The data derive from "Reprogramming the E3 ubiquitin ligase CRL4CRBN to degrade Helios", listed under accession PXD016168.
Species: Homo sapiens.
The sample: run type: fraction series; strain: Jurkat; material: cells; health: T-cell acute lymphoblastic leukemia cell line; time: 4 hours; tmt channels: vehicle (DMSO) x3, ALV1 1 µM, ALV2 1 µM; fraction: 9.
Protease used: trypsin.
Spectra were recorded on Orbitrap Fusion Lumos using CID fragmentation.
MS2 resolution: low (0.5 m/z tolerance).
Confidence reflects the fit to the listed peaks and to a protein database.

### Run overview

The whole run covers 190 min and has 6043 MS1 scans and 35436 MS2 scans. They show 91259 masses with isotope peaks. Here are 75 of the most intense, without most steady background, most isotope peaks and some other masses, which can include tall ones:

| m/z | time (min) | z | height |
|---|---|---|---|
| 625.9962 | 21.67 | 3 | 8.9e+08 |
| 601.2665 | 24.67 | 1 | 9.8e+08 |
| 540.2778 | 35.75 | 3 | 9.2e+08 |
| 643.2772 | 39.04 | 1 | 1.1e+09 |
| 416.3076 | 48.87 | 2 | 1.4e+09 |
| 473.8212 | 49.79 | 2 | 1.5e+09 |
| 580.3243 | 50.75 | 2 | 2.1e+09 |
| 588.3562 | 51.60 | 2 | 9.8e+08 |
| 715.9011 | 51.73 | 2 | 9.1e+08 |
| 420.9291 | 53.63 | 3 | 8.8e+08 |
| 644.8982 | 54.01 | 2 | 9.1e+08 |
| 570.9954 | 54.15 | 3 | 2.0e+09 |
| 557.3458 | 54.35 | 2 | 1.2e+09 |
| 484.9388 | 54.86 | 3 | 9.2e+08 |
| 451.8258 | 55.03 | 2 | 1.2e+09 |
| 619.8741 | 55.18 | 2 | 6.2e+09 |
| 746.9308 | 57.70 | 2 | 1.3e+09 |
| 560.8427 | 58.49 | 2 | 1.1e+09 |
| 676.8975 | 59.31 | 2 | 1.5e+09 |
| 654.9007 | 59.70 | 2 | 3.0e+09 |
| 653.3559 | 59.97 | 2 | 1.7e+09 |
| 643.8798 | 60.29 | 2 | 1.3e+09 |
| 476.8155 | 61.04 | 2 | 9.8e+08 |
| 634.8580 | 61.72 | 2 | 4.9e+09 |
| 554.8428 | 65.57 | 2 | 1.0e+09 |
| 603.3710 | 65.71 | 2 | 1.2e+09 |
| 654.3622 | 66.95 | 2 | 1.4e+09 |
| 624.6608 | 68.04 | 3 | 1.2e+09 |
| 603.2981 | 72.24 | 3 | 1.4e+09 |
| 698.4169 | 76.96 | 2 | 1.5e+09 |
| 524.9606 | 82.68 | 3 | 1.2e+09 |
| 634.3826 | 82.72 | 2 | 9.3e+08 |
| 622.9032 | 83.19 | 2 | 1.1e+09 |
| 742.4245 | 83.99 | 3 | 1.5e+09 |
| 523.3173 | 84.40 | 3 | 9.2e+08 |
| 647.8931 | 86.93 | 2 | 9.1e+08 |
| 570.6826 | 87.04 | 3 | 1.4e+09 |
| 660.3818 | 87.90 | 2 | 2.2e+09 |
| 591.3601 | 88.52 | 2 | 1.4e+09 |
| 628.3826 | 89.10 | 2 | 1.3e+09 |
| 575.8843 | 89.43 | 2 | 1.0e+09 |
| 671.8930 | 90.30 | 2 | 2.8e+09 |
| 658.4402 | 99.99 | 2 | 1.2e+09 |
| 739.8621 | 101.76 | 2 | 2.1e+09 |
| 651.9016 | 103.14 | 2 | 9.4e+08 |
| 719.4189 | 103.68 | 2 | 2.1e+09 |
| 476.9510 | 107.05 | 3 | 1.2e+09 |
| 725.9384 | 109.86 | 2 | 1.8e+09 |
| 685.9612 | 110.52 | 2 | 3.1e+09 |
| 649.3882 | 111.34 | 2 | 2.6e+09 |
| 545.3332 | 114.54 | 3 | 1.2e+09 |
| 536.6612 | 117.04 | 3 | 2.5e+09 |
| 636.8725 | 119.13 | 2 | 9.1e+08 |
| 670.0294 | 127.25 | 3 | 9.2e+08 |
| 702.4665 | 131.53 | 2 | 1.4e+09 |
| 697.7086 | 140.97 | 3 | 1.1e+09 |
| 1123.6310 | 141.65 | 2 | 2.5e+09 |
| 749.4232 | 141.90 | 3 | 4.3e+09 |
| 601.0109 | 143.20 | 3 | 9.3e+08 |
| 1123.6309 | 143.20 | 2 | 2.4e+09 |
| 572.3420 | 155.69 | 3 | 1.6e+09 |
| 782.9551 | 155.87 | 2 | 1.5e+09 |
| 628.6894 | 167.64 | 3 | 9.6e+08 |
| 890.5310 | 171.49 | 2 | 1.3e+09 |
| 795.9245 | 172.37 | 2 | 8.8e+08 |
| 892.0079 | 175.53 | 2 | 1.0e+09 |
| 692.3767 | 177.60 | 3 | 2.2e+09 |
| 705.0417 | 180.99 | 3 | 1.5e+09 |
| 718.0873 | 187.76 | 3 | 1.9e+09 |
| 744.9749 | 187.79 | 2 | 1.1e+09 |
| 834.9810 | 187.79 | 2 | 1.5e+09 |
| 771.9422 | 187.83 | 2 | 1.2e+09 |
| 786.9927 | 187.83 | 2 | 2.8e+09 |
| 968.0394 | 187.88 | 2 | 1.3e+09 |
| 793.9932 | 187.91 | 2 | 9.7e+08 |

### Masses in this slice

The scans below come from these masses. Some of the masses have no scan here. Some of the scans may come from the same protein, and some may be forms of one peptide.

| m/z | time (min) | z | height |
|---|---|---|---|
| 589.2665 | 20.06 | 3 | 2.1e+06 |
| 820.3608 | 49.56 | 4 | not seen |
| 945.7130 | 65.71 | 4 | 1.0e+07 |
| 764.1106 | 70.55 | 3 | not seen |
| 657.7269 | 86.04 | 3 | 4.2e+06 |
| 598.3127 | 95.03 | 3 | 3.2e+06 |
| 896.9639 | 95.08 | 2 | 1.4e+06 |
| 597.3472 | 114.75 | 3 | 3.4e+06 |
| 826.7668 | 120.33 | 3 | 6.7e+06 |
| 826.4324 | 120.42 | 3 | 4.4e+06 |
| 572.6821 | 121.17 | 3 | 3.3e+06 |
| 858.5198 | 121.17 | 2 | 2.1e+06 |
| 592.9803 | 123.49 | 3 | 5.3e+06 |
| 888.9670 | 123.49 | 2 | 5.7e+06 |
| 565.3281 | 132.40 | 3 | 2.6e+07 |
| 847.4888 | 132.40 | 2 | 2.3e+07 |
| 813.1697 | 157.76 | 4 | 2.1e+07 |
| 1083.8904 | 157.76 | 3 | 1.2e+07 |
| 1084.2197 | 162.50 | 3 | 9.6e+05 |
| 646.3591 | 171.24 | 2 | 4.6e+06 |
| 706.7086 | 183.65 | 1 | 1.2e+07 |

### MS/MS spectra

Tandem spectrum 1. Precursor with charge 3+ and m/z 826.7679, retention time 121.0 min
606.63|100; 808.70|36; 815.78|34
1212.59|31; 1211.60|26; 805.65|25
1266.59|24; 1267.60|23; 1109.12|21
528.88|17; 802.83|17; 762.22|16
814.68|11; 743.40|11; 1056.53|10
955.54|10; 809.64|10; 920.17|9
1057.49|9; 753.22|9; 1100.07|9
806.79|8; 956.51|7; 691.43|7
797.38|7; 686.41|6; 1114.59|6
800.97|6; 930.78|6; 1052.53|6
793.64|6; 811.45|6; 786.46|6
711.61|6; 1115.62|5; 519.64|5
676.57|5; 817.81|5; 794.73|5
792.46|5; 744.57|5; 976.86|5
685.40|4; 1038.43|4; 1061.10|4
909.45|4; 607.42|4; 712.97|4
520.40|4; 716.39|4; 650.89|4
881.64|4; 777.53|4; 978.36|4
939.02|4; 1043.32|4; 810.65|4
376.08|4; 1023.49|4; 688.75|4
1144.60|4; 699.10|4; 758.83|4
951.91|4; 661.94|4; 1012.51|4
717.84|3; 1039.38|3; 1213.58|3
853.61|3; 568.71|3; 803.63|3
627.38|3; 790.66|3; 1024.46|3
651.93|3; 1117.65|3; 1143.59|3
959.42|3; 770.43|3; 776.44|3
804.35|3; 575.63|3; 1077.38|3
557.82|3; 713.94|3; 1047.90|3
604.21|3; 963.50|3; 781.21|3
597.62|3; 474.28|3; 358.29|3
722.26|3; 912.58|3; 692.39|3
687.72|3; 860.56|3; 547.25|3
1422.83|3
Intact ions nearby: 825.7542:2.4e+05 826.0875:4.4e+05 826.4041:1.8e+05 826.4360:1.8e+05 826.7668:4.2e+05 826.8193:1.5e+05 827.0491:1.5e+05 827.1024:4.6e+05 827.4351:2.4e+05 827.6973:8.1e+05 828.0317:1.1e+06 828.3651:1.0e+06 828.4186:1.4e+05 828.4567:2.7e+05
Proposed sequence: [TMT6plex]-QPC[Carbamidomethyl]AGPDTPIPPASHFSLSLR picked at isotope +1
Reliability: 99%
Other candidates: none close
Fragment assignments:
- y10, 1114.59
- y11, 1211.60
- y11 2+, 606.63
- y14 2+, 762.22
- b4, 686.41
- b5, 743.40
- b7, 955.54
- b8, 1056.53
- b8 2+, 528.88
- b10, 1266.59
- y14-H2O 2+, 753.22
- b5 isotope, 744.57
- b7 isotope, 956.51
- y10 isotope, 1115.62
- b10 isotope, 1267.60

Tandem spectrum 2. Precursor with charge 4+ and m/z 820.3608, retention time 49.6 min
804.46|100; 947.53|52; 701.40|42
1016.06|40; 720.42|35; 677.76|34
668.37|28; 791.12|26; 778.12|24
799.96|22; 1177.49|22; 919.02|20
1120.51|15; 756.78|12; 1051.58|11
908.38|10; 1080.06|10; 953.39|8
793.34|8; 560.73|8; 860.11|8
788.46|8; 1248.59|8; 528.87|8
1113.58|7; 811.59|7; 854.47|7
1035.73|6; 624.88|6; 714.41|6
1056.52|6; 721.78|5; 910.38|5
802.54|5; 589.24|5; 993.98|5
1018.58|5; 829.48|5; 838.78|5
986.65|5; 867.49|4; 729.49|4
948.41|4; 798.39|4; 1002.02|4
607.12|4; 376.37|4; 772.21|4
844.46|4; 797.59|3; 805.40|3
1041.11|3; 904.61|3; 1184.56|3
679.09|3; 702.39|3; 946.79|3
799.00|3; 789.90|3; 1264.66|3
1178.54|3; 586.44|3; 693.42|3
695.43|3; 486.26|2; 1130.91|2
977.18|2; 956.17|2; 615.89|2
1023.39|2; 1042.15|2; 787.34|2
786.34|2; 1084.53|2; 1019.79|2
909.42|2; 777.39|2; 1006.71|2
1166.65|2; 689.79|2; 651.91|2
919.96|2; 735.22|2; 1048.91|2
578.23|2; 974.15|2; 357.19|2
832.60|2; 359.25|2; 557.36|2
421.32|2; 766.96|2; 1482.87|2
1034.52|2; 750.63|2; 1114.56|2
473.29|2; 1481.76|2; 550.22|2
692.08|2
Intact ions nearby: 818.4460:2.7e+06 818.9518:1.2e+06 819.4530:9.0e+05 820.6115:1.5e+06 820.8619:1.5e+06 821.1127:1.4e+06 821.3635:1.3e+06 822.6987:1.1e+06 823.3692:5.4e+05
Proposed sequence: [TMT6plex]-EGGIDMDAFQEREEGHAGPDDNEEVM[Oxidation]R
Reliability: 99%
Other candidates: none close
Fragment assignments:
- y6, 793.34
- y7, 908.38
- y8, 1023.39
- y9, 1120.51
- y10, 1177.49
- y11, 1248.59
- y13 2+, 721.78
- y14 2+, 786.34
- y20 2+, 1166.65
- b1, 359.25
- b3, 473.29
- b4, 586.44
- b5, 701.40
- b8, 1018.58
- b12 2+, 789.90
- b14 2+, 919.02
- b16 2+, 1016.06
- b16 3+, 677.76
- b17 2+, 1051.58
- b18 2+, 1080.06
- b18 3+, 720.42
- b20 3+, 791.12
- b24 3+, 953.39
- a6, 804.46
- y20 3+ or y14-NH3 2+, 778.12
- b15 2+ or b7, 947.53
- b5 isotope, 702.39
- y7 isotope, 909.42
- y10 isotope, 1178.54

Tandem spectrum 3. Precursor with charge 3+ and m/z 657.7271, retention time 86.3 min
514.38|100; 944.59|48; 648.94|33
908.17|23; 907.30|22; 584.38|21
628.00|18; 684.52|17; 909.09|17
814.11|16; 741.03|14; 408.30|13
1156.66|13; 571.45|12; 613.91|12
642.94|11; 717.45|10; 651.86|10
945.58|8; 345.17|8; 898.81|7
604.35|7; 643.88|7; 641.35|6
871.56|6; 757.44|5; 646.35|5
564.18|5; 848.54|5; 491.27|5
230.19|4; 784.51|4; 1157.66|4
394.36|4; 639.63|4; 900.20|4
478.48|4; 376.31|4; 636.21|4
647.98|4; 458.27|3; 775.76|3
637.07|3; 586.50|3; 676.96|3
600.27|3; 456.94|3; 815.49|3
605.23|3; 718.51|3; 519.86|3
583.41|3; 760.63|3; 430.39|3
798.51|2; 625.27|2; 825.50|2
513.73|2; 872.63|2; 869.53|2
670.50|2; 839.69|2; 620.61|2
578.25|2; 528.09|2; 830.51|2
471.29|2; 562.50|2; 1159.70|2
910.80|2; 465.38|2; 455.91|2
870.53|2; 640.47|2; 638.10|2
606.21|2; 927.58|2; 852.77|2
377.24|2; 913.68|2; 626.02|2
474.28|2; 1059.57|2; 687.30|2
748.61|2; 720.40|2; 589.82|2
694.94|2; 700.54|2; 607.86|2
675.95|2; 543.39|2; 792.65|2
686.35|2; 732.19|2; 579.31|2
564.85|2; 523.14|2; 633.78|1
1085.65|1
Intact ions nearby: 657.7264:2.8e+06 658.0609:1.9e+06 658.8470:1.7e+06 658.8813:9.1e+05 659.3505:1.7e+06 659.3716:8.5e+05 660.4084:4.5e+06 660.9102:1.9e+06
Proposed sequence: [TMT6plex]-DLK[TMT6plex]PDNILISQTR
Reliability: 99%
Other candidates: none close
Fragment assignments:
- y4, 491.27
- y5, 604.35
- y6, 717.45
- y7, 830.51
- y8, 944.59
- y9, 1059.57
- y10, 1156.66
- y11 2+, 757.44
- y12 2+, 814.11
- b1, 345.17
- b2, 458.27
- b3, 815.49
- b3 2+, 408.30
- b5 2+, 514.38
- b6 2+, 571.45
- b7 2+, 628.00
- b8 2+, 684.52
- b9 2+, 741.03
- b10 2+, 784.51
- b11 2+, 848.54
- b3-NH3, 798.51
- a2, 430.39
- parent-H2O 3+, 651.86
- y5 isotope, 605.23
- y6 isotope, 718.51
- y8 isotope, 945.58
- y10 isotope, 1157.66

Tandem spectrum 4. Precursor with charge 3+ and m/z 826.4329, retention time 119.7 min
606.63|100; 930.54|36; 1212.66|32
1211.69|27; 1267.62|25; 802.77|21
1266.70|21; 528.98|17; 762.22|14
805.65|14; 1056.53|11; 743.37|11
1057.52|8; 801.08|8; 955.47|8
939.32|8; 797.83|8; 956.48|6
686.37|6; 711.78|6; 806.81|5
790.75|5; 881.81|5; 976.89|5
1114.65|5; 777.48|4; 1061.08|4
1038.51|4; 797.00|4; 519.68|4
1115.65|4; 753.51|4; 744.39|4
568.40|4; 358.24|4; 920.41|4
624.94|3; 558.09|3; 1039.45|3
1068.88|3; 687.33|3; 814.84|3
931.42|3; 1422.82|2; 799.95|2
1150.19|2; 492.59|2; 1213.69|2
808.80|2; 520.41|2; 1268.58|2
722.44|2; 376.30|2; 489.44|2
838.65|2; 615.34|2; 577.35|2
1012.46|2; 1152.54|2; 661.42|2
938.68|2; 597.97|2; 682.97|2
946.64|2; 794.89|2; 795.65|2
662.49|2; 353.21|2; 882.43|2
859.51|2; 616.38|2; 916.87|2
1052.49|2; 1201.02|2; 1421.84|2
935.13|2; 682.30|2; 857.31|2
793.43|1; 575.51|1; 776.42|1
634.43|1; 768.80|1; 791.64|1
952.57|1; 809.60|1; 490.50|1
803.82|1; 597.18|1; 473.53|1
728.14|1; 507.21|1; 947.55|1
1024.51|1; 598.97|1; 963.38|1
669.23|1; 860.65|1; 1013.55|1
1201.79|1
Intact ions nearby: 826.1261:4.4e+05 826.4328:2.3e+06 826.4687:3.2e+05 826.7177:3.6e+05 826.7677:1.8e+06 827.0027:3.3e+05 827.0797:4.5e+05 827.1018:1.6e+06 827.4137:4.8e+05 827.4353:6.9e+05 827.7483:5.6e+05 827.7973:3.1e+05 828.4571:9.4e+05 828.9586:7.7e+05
Proposed sequence: [TMT6plex]-QPC[Carbamidomethyl]AGPDTPIPPASHFSLSLR
Reliability: 99%
Other candidates: none close
Fragment assignments:
- y6, 722.44
- y10, 1114.65
- y11, 1211.69
- y11 2+, 606.63
- y14 2+, 762.22
- b3, 615.34
- b4, 686.37
- b5, 743.37
- b7, 955.47
- b8, 1056.53
- b8 2+, 528.98
- b10, 1266.70
- b8-H2O, 1038.51
- b10-H2O 2+, 624.94
- b14-H2O 2+, 801.08
- b4 isotope, 687.33
- b5 isotope, 744.39
- b8 isotope, 1057.52
- y10 isotope, 1115.65

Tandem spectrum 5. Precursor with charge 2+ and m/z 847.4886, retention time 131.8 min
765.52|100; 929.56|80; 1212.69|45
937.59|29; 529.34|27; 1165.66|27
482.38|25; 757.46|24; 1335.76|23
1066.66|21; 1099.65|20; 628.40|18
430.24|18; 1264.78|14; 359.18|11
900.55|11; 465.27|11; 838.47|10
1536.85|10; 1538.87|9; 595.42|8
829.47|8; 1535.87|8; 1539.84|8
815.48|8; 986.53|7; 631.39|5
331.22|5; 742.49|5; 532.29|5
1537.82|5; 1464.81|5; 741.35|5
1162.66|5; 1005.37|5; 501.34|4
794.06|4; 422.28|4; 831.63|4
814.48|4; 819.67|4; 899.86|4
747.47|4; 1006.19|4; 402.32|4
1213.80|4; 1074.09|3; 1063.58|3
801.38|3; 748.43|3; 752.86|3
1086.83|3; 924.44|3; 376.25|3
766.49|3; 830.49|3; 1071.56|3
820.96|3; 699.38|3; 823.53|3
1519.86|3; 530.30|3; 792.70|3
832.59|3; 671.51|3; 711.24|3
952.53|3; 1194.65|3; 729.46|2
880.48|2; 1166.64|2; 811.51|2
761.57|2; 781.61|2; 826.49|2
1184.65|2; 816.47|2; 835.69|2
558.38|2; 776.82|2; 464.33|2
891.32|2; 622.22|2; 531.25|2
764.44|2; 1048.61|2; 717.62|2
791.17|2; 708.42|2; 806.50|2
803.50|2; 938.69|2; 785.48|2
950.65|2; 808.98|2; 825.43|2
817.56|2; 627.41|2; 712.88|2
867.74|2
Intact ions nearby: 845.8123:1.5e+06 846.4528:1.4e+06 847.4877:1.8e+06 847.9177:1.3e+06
Proposed sequence: [TMT6plex]-EAVVEGDGILPPLR
Reliability: 99%
Other candidates: none close
Fragment assignments:
- y4, 482.38
- y5, 595.42
- y6, 708.42
- y7, 765.52
- y8, 880.48
- y9, 937.59
- y10, 1066.66
- y11, 1165.66
- y12, 1264.78
- y13, 1335.76
- b1, 359.18
- b2, 430.24
- b3, 529.34
- b4, 628.40
- b5, 757.46
- b6, 814.48
- b7, 929.56
- b8, 986.53
- b9, 1099.65
- b10, 1212.69
- b13, 1519.86
- y4-H2O, 464.33
- y4-NH3, 465.27
- y7-H2O, 747.47
- y10-H2O, 1048.61
- b10-H2O, 1194.65
- a1, 331.22
- a2, 402.32
- a3, 501.34
- a5, 729.46
- a10, 1184.65
- parent-H2O 2+, 838.47
- b3 isotope, 530.30
- y7 isotope, 766.49
- y9 isotope, 938.69
- y11 isotope, 1166.64
- b10 isotope, 1213.80

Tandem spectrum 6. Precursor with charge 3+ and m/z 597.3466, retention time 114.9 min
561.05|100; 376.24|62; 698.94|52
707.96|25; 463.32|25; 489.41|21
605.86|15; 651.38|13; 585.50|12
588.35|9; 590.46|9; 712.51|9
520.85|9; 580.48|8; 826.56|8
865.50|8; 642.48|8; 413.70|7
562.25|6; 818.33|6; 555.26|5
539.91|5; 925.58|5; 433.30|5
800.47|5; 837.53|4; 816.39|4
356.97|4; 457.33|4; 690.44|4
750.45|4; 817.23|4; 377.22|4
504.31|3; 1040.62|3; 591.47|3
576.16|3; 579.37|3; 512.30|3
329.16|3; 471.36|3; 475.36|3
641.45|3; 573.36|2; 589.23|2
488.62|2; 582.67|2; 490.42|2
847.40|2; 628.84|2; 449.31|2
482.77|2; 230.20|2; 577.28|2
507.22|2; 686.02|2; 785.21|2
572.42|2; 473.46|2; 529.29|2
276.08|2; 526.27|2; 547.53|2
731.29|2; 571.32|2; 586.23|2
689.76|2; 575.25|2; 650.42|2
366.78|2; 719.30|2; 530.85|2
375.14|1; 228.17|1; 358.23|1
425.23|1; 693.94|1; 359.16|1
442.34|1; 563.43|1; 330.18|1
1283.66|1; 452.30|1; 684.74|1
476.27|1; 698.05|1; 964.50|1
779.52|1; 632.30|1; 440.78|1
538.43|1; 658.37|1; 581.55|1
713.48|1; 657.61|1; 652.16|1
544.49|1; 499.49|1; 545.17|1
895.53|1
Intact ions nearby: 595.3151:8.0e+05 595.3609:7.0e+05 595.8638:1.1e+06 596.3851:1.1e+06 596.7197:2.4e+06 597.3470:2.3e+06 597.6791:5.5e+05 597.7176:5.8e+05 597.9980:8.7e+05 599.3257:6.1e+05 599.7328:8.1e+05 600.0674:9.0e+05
Proposed sequence: [TMT6plex]-QLQINVDC[Carbamidomethyl]TLK[TMT6plex]
Reliability: 99%
Other candidates: none close
Fragment assignments:
- y1, 376.24
- y2, 489.41
- y3, 590.46
- y4, 750.45
- y5, 865.50
- y5 2+, 433.30
- y6 2+, 482.77
- y7 2+, 539.91
- b4, 712.51
- b5, 826.56
- b5 2+, 413.70
- b6, 925.58
- b6 2+, 463.32
- b7, 1040.62
- b7 2+, 520.85
- b9-H2O 2+, 642.48
- b10-H2O 2+, 698.94
- b9 2+ or y9-H2O 2+, 651.38
- b10 2+ or y10-H2O 2+, 707.96
- y1 isotope, 377.22
- y2 isotope, 490.42
- y3 isotope, 591.47
- b4 isotope, 713.48

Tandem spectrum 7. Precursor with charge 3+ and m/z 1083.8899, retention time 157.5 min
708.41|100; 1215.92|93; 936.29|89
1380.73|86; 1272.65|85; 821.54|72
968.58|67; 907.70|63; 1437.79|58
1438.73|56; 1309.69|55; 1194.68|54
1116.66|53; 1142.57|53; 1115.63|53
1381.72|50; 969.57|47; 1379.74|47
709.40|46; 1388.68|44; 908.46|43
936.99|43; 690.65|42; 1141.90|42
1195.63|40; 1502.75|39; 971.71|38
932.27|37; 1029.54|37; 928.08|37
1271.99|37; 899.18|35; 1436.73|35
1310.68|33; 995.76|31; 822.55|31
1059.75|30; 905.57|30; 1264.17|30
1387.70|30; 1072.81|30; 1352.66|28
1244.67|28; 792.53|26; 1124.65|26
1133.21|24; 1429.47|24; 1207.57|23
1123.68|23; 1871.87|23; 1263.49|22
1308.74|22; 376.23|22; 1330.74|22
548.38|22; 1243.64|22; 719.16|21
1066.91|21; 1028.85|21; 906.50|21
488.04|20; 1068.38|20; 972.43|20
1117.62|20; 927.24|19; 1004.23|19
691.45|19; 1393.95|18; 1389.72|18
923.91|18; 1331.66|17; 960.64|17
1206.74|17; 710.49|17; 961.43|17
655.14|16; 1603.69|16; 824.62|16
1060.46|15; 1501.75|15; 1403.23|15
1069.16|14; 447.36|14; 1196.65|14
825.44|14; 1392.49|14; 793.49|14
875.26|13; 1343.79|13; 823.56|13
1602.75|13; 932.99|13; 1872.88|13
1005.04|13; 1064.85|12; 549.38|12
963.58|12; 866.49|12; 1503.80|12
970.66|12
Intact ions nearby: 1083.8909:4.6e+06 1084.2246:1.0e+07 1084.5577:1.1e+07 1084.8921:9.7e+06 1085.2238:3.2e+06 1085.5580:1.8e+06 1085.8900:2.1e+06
Proposed sequence: [TMT6plex]-HTGPGILSMANAGPNTNGSQFFIC[Carbamidomethyl]TAK[TMT6plex]
Reliability: 99%
Other candidates: none close
Fragment assignments:
- y1, 376.23
- y2, 447.36
- y3, 548.38
- y4, 708.41
- y5, 821.54
- y6, 968.58
- y7, 1115.63
- y8, 1243.64
- y9, 1330.74
- y10, 1387.70
- y11, 1501.75
- y12, 1602.75
- y14 2+, 907.70
- y15 2+, 936.29
- y16 2+, 971.71
- y17 2+, 1028.85
- b6, 792.53
- b7, 905.57
- b9, 1123.68
- b10, 1194.68
- b11, 1308.74
- b11 2+, 655.14
- b12, 1379.74
- b12 2+, 690.65
- b13, 1436.73
- b13 2+, 719.16
- b15 2+, 824.62
- b16 2+, 875.26
- b17 2+, 932.27
- b18 2+, 960.64
- b19 2+, 1004.23
- b20 2+, 1068.38
- b21 2+, 1141.90
- b23 2+, 1271.99
- b26 2+, 1437.79
- y4 isotope, 709.40
- b6 isotope, 793.49
- y5 isotope, 822.55
- b7 isotope, 906.50
- y6 isotope, 969.57
- b10 isotope, 1195.63
- y9 isotope, 1331.66

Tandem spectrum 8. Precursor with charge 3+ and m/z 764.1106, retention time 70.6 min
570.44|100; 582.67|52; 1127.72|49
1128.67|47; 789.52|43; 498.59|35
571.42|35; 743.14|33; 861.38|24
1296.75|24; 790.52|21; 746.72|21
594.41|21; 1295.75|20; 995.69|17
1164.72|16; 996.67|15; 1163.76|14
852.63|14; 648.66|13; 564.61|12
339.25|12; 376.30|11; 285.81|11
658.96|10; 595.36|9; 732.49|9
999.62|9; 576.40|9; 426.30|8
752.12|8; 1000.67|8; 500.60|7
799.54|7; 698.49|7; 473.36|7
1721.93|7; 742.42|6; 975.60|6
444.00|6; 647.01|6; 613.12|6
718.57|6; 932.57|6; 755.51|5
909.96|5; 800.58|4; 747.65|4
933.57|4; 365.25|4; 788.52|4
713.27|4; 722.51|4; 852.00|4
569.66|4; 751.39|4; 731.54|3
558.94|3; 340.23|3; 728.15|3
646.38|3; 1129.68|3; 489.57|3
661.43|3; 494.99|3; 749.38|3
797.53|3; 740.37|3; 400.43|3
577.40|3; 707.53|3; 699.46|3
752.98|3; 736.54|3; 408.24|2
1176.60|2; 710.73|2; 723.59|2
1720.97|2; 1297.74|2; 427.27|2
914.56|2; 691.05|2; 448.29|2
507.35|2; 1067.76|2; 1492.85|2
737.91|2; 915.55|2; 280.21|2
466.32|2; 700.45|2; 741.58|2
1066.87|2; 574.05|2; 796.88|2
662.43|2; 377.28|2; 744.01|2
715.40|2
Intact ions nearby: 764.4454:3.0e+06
Proposed sequence: [TMT6plex]-TATGTQPLQPAPVTQPPK[TMT6plex]
Reliability: 99%
Other candidates: none close
Fragment assignments:
- y1, 376.30
- y2, 473.36
- y3, 570.44
- y3 2+, 285.81
- y4, 698.49
- y5, 799.54
- y5 2+, 400.43
- y7, 995.69
- y7 2+, 498.59
- y9, 1163.76
- y9 2+, 582.67
- y10 2+, 646.38
- b5, 661.43
- b6, 789.52
- b8, 999.62
- b9, 1127.72
- b9 2+, 564.61
- b11, 1295.75
- b11 2+, 648.66
- b13 2+, 746.72
- b15, 1720.97
- b15 2+, 861.38
- b15-H2O 2+, 852.00
- y1 isotope, 377.28
- y3 isotope, 571.42
- y4 isotope, 699.46
- b6 isotope, 790.52
- y5 isotope, 800.58

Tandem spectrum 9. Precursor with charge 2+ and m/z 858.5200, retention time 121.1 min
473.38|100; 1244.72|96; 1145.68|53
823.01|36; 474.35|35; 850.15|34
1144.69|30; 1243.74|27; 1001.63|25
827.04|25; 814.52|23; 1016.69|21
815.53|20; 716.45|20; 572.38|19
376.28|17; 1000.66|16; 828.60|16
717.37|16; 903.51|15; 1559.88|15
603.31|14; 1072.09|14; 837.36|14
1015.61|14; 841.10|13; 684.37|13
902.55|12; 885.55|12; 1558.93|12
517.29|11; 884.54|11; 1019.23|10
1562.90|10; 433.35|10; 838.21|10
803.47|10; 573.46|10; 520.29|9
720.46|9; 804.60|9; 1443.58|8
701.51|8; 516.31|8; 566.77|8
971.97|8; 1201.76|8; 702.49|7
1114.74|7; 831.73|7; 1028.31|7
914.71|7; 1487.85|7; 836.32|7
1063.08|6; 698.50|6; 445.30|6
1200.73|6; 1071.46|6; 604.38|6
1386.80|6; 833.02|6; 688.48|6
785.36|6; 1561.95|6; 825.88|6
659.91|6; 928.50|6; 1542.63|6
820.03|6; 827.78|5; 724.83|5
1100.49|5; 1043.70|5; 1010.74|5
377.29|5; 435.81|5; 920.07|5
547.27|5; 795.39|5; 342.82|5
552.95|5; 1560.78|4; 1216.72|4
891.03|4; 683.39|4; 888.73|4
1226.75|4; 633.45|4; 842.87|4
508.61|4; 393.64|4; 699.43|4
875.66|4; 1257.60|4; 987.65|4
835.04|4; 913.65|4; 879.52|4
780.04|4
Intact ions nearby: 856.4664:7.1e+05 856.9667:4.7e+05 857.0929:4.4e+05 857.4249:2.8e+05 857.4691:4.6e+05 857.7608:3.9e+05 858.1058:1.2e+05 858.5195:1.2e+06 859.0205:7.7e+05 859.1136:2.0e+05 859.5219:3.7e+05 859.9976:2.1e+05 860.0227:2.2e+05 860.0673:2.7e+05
Proposed sequence: [TMT6plex]-TNASISVLEVPK[TMT6plex]
Reliability: 99%
Other candidates: none close
Fragment assignments:
- y1, 376.28
- y2, 473.38
- y3, 572.38
- y4, 701.51
- y5, 814.52
- y6, 913.65
- y7, 1000.66
- y9, 1200.73
- b2, 445.30
- b3, 516.31
- b4, 603.31
- b5, 716.45
- b6, 803.47
- b7, 902.55
- b8, 1015.61
- b9, 1144.69
- b10, 1243.74
- y4-H2O, 683.39
- b5-H2O, 698.50
- b6-H2O, 785.36
- b7-H2O, 884.54
- b7-NH3, 885.55
- b10-NH3, 1226.75
- a5, 688.48
- a8, 987.65
- y4-NH3 or y11-H2O 2+, 684.37
- y1 isotope, 377.29
- y2 isotope, 474.35
- b4 isotope, 604.38

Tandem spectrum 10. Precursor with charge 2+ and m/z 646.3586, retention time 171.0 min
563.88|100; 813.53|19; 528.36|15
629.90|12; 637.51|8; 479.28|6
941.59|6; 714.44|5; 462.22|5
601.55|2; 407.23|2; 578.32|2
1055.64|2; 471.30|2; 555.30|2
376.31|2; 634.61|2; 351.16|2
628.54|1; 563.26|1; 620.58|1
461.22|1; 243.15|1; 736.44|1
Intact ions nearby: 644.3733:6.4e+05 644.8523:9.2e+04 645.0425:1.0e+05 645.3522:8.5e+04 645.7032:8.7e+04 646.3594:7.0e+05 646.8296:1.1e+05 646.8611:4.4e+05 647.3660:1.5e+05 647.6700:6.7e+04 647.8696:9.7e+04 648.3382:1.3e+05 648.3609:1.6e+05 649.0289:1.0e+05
Proposed sequence: [TMT6plex]-ELELVQNAF
Reliability: 99%
Other candidates: none close
Fragment assignments:
- y3, 351.16
- y4, 479.28
- y5, 578.32
- b3, 601.55
- b4, 714.44
- b5, 813.53
- b6, 941.59
- b7, 1055.64
- y4-NH3, 462.22
- parent-H2O 2+, 637.51

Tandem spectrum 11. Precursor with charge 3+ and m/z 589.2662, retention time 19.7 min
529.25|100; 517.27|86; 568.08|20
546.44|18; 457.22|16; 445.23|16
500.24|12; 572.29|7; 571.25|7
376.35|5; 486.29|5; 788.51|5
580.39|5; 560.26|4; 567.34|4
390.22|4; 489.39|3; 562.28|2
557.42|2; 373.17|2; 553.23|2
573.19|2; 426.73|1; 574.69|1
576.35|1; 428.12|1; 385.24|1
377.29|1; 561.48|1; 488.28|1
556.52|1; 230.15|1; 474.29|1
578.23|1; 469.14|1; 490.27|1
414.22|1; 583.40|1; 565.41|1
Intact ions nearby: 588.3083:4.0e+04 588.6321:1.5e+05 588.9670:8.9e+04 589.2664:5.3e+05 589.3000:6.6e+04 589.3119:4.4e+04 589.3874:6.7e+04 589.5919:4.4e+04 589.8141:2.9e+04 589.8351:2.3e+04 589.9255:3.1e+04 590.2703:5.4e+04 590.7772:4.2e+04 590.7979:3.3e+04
Proposed sequence: no confident match

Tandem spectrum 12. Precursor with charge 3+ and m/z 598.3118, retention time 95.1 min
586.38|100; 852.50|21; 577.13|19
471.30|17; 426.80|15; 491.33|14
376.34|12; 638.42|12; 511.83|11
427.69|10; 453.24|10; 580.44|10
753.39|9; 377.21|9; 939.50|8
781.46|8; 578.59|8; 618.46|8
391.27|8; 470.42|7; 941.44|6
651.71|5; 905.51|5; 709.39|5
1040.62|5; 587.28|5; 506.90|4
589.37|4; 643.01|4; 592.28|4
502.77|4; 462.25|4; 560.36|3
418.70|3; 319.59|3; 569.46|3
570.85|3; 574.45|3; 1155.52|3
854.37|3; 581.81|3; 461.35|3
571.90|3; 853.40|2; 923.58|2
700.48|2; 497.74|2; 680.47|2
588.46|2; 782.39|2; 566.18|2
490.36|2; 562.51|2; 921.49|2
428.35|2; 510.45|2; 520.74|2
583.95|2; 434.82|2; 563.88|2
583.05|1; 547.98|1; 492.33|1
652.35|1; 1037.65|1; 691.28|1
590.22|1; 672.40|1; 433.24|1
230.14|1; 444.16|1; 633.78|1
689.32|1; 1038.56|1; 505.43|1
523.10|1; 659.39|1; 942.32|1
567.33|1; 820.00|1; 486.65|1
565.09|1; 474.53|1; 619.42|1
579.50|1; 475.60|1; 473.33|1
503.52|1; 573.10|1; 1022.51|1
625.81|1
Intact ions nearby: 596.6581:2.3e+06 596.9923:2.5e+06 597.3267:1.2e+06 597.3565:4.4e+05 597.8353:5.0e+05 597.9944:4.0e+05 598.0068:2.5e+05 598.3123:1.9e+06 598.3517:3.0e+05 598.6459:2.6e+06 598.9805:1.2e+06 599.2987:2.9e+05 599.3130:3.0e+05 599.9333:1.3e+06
Proposed sequence: [TMT6plex]-LFQYASTDM[Oxidation]DK[TMT6plex]
Reliability: 99%
Other candidates: none close
Fragment assignments:
- y1, 376.34
- y2, 491.33
- y3, 638.42
- y4, 753.39
- y5, 854.37
- y6, 941.44
- y6 2+, 471.30
- y7 2+, 506.90
- b3, 618.46
- b4, 781.46
- b5, 852.50
- b5 2+, 426.80
- b6, 939.50
- b6 2+, 470.42
- b7, 1040.62
- b8, 1155.52
- b10 2+, 709.39
- b6-H2O 2+, 461.35
- b7-H2O 2+, 511.83
- b8-H2O 2+, 569.46
- b10-H2O 2+, 700.48
- y2 isotope, 492.33
- b3 isotope, 619.42
- b4 isotope, 782.39
- b5 isotope, 853.40
- y6 isotope, 942.32

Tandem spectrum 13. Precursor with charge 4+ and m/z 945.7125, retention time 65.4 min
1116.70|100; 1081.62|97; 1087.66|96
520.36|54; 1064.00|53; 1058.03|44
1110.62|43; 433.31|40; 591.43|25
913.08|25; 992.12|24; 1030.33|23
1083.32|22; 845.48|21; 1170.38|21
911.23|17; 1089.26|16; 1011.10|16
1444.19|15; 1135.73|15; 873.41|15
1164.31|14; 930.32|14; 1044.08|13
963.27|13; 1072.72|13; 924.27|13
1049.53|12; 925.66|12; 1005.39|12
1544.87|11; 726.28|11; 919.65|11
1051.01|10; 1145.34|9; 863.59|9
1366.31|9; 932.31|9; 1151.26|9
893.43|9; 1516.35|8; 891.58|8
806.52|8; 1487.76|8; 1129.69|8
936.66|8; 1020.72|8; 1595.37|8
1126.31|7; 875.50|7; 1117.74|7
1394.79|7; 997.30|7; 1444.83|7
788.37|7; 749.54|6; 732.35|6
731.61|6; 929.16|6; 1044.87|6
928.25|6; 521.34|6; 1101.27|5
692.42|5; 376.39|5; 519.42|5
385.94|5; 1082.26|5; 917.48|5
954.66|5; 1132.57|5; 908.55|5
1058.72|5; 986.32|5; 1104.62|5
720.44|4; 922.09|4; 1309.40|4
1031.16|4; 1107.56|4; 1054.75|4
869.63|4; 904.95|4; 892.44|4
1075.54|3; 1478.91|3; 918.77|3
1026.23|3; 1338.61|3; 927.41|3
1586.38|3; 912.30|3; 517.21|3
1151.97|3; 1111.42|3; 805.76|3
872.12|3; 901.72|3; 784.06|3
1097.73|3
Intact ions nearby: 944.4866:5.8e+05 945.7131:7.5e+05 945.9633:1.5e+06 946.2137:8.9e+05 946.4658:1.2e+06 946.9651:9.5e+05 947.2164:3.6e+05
Proposed sequence: [Acetyl]-ASAGGEDC[Carbamidomethyl]ESPAPEADRPHQRPFLIGVSGGTASGK[TMT6plex]
Reliability: 99%
Other candidates: none close
Fragment assignments:
- y1, 376.39
- y2, 433.31
- y3, 520.36
- y4, 591.43
- y5, 692.42
- y6, 749.54
- y7, 806.52
- y8, 893.43
- y10, 1049.53
- y19 2+, 1097.73
- y25 3+, 925.66
- y28 3+, 1051.01
- y31 3+, 1151.26
- b17 2+, 872.12
- b25 2+, 1366.31
- b26 2+, 1394.79
- b26 3+, 930.32
- b27 2+, 1444.19
- b27 3+, 963.27
- b28 2+, 1487.76
- b29 2+, 1516.35
- b30 2+, 1544.87
- b30 3+, 1030.33
- b31 2+, 1595.37
- b31 3+, 1064.00
- b32 3+, 1087.66
- b33 3+, 1116.70
- b34 3+, 1135.73
- y8-H2O, 875.50
- b20-H2O 2+, 1044.08
- b25 3+ or b18-H2O 2+, 911.23
- y32 3+ or b22-H2O 2+, 1170.38
- y3 isotope, 521.34

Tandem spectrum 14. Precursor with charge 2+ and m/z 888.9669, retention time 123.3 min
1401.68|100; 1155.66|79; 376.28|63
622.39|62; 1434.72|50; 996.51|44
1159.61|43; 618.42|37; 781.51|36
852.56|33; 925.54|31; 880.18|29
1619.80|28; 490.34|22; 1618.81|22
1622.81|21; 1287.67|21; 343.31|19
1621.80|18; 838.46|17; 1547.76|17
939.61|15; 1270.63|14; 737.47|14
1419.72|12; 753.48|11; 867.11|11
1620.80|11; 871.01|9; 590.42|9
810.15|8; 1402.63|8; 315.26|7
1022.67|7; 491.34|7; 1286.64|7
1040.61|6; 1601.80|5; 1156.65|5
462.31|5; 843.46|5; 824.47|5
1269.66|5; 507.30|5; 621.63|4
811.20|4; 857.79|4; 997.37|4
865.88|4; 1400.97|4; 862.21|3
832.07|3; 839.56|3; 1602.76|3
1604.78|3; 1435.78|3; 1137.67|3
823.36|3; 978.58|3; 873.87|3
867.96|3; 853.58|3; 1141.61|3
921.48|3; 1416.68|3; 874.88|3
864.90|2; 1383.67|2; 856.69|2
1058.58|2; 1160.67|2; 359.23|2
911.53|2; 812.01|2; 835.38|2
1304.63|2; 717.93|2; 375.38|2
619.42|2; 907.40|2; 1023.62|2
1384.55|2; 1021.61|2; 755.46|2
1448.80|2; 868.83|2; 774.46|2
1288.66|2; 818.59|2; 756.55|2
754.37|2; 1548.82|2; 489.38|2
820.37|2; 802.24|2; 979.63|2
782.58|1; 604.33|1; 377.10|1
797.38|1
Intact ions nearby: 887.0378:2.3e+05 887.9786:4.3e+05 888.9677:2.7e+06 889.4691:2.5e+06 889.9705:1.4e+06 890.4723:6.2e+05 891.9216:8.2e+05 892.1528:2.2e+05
Against scan 12, the neutral mass is about 15.99 Da lighter. The peaks in common include scan 12's b3, b4, b5, b6, b7, b8, y1 and y2. Shifted by that mass: scan 12's y3 to 622.39, y4 to 737.47, y5 to 838.46, y6 to 925.54.
Proposed sequence: [TMT6plex]-LFQYASTDMDK[TMT6plex]
Reliability: 99%
Other candidates: none close
Fragment assignments:
- y1, 376.28
- y2, 491.34
- y3, 622.39
- y4, 737.47
- y5, 838.46
- y6, 925.54
- y7, 996.51
- y8, 1159.61
- y9, 1287.67
- y10, 1434.72
- b1, 343.31
- b2, 490.34
- b3, 618.42
- b4, 781.51
- b5, 852.56
- b6, 939.61
- b7, 1040.61
- b8, 1155.66
- b9, 1286.64
- b10, 1401.68
- y1-NH3, 359.23
- y7-H2O, 978.58
- y8-H2O, 1141.61
- y9-NH3, 1270.63
- y10-H2O, 1416.68
- b6-H2O, 921.48
- b7-H2O, 1022.67
- b8-H2O, 1137.67
- b10-H2O, 1383.67
- a1, 315.26
- a2, 462.31
- a3, 590.42
- a4, 753.48
- a6, 911.53
- parent-H2O 2+, 880.18
- y1 isotope, 377.10
- b3 isotope, 619.42
- b4 isotope, 782.58
- y5 isotope, 839.56
- b5 isotope, 853.58
- y7-H2O isotope, 979.63
- y7 isotope, 997.37
- b8 isotope, 1156.65
- y8 isotope, 1160.67
- y9 isotope, 1288.66
- b10-H2O isotope, 1384.55
- b10 isotope, 1402.63
- y10 isotope, 1435.78

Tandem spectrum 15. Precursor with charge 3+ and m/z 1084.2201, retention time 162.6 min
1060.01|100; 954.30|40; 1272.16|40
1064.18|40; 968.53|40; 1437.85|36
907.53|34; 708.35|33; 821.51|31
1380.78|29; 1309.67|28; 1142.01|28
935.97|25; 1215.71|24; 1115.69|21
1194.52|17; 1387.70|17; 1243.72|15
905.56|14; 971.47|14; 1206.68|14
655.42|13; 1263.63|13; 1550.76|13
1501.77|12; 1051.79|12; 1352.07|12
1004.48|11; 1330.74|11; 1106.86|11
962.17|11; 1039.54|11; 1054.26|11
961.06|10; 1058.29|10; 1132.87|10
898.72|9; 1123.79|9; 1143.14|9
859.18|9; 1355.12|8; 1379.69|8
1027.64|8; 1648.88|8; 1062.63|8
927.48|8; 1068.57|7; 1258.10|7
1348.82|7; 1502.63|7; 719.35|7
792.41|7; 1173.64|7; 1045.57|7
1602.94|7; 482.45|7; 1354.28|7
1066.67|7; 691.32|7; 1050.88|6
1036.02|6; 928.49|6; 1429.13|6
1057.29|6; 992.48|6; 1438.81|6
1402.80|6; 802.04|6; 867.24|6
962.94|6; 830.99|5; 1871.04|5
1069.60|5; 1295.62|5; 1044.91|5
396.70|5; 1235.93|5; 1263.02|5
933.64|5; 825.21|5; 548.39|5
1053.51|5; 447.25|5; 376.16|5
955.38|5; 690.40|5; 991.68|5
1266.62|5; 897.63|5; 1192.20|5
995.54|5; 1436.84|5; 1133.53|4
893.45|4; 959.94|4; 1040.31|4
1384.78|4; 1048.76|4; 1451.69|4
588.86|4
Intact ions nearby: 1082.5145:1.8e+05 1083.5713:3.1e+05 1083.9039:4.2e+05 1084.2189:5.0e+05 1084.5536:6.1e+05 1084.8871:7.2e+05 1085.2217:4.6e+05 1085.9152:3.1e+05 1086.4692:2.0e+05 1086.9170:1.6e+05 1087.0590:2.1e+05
Compared with scan 7, the neutral mass is about 0.99 Da heavier. Recurring here: that scan's y8, y9, y10, y11, y12, y14 2+, y15 2+ and y16 2+.
Proposed sequence: [TMT6plex]-HTGPGILSMAN[Deamidated]AGPNTNGSQFFIC[Carbamidomethyl]TAK[TMT6plex]
Reliability: 98%
Other candidates: none close
Fragment assignments:
- y1, 376.16
- y2, 447.25
- y3, 548.39
- y4, 708.35
- y5, 821.51
- y6, 968.53
- y7, 1115.69
- y8, 1243.72
- y9, 1330.74
- y10, 1387.70
- y11, 1501.77
- y12, 1602.94
- y12 2+, 802.04
- y13 2+, 859.18
- y14 2+, 907.53
- y15, 1871.04
- y15 2+, 935.97
- y16 2+, 971.47
- y18 2+, 1064.18
- y20 2+, 1173.64
- b6, 792.41
- b6 2+, 396.70
- b7, 905.56
- b8, 992.48
- b10, 1194.52
- b11, 1309.67
- b11 2+, 655.42
- b12, 1380.78
- b13 2+, 719.35
- b15, 1648.88
- b18 2+, 961.06
- b19 2+, 1004.48
- b20 2+, 1068.57
- b21 2+, 1142.01
- b22 2+, 1215.71
- b23 2+, 1272.16
- b24 2+, 1352.07
- b25 2+, 1402.80
- y4-H2O, 690.40
- b19-H2O 2+, 995.54
- b22-H2O 2+, 1206.68
- b20-H2O 2+ or b20-NH3 2+, 1060.01
- b13 or b26 2+, 1437.85
- y11 isotope, 1502.63

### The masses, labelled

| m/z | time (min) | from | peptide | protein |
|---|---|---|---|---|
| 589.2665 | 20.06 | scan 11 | unknown | - |
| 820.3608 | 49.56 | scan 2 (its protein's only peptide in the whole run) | [TMT6plex]-EGGIDMDAFQEREEGHAGPDDNEEVM[Oxidation]R | GTF2E1 (rests on one peptide) |
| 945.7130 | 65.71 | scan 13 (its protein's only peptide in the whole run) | [Acetyl]-ASAGGEDC[Carbamidomethyl]ESPAPEADRPHQRPFLIGVSGGTASGK[TMT6plex] | UCK1 (rests on one peptide) |
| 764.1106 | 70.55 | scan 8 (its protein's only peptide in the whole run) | [TMT6plex]-TATGTQPLQPAPVTQPPK[TMT6plex] | RABGAP1L (or a close relative) (rests on one peptide) |
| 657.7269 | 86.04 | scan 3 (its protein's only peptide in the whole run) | [TMT6plex]-DLK[TMT6plex]PDNILISQTR | PDIK1L (rests on one peptide) |
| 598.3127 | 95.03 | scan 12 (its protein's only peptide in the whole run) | [TMT6plex]-LFQYASTDM[Oxidation]DK[TMT6plex] | MEF2A (or a close relative) (rests on one peptide) |
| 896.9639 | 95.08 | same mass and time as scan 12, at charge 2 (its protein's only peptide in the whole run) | [TMT6plex]-LFQYASTDM[Oxidation]DK[TMT6plex] | MEF2A (or a close relative) (rests on one peptide) |
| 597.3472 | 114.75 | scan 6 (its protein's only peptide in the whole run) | [TMT6plex]-QLQINVDC[Carbamidomethyl]TLK[TMT6plex] | TAB3 (rests on one peptide) |
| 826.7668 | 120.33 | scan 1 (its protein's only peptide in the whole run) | [TMT6plex]-QPC[Carbamidomethyl]AGPDTPIPPASHFSLSLR picked at isotope +1 | INPP5K (rests on one peptide) |
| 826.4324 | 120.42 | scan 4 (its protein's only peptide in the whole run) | [TMT6plex]-QPC[Carbamidomethyl]AGPDTPIPPASHFSLSLR | INPP5K (rests on one peptide) |
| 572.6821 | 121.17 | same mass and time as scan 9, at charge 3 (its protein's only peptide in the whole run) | [TMT6plex]-TNASISVLEVPK[TMT6plex] | SIPA1L3 (rests on one peptide) |
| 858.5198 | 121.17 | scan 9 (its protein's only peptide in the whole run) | [TMT6plex]-TNASISVLEVPK[TMT6plex] | SIPA1L3 (rests on one peptide) |
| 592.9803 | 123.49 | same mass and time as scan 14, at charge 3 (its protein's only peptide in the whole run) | [TMT6plex]-LFQYASTDMDK[TMT6plex] | MEF2A (or a close relative) (rests on one peptide) |
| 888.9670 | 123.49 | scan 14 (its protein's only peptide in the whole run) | [TMT6plex]-LFQYASTDMDK[TMT6plex] | MEF2A (or a close relative) (rests on one peptide) |
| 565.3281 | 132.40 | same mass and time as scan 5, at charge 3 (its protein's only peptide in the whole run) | [TMT6plex]-EAVVEGDGILPPLR | ZGPAT (rests on one peptide) |
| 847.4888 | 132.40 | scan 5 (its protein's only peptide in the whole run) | [TMT6plex]-EAVVEGDGILPPLR | ZGPAT (rests on one peptide) |
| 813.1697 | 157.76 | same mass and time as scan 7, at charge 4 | [TMT6plex]-HTGPGILSMANAGPNTNGSQFFIC[Carbamidomethyl]TAK[TMT6plex] | PPIA |
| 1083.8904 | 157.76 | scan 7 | [TMT6plex]-HTGPGILSMANAGPNTNGSQFFIC[Carbamidomethyl]TAK[TMT6plex] | PPIA |
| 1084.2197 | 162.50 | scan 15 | [TMT6plex]-HTGPGILSMAN[Deamidated]AGPNTNGSQFFIC[Carbamidomethyl]TAK[TMT6plex] | PPIA |
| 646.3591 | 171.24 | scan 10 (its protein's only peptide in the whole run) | [TMT6plex]-ELELVQNAF | RABGGTA (rests on one peptide) |
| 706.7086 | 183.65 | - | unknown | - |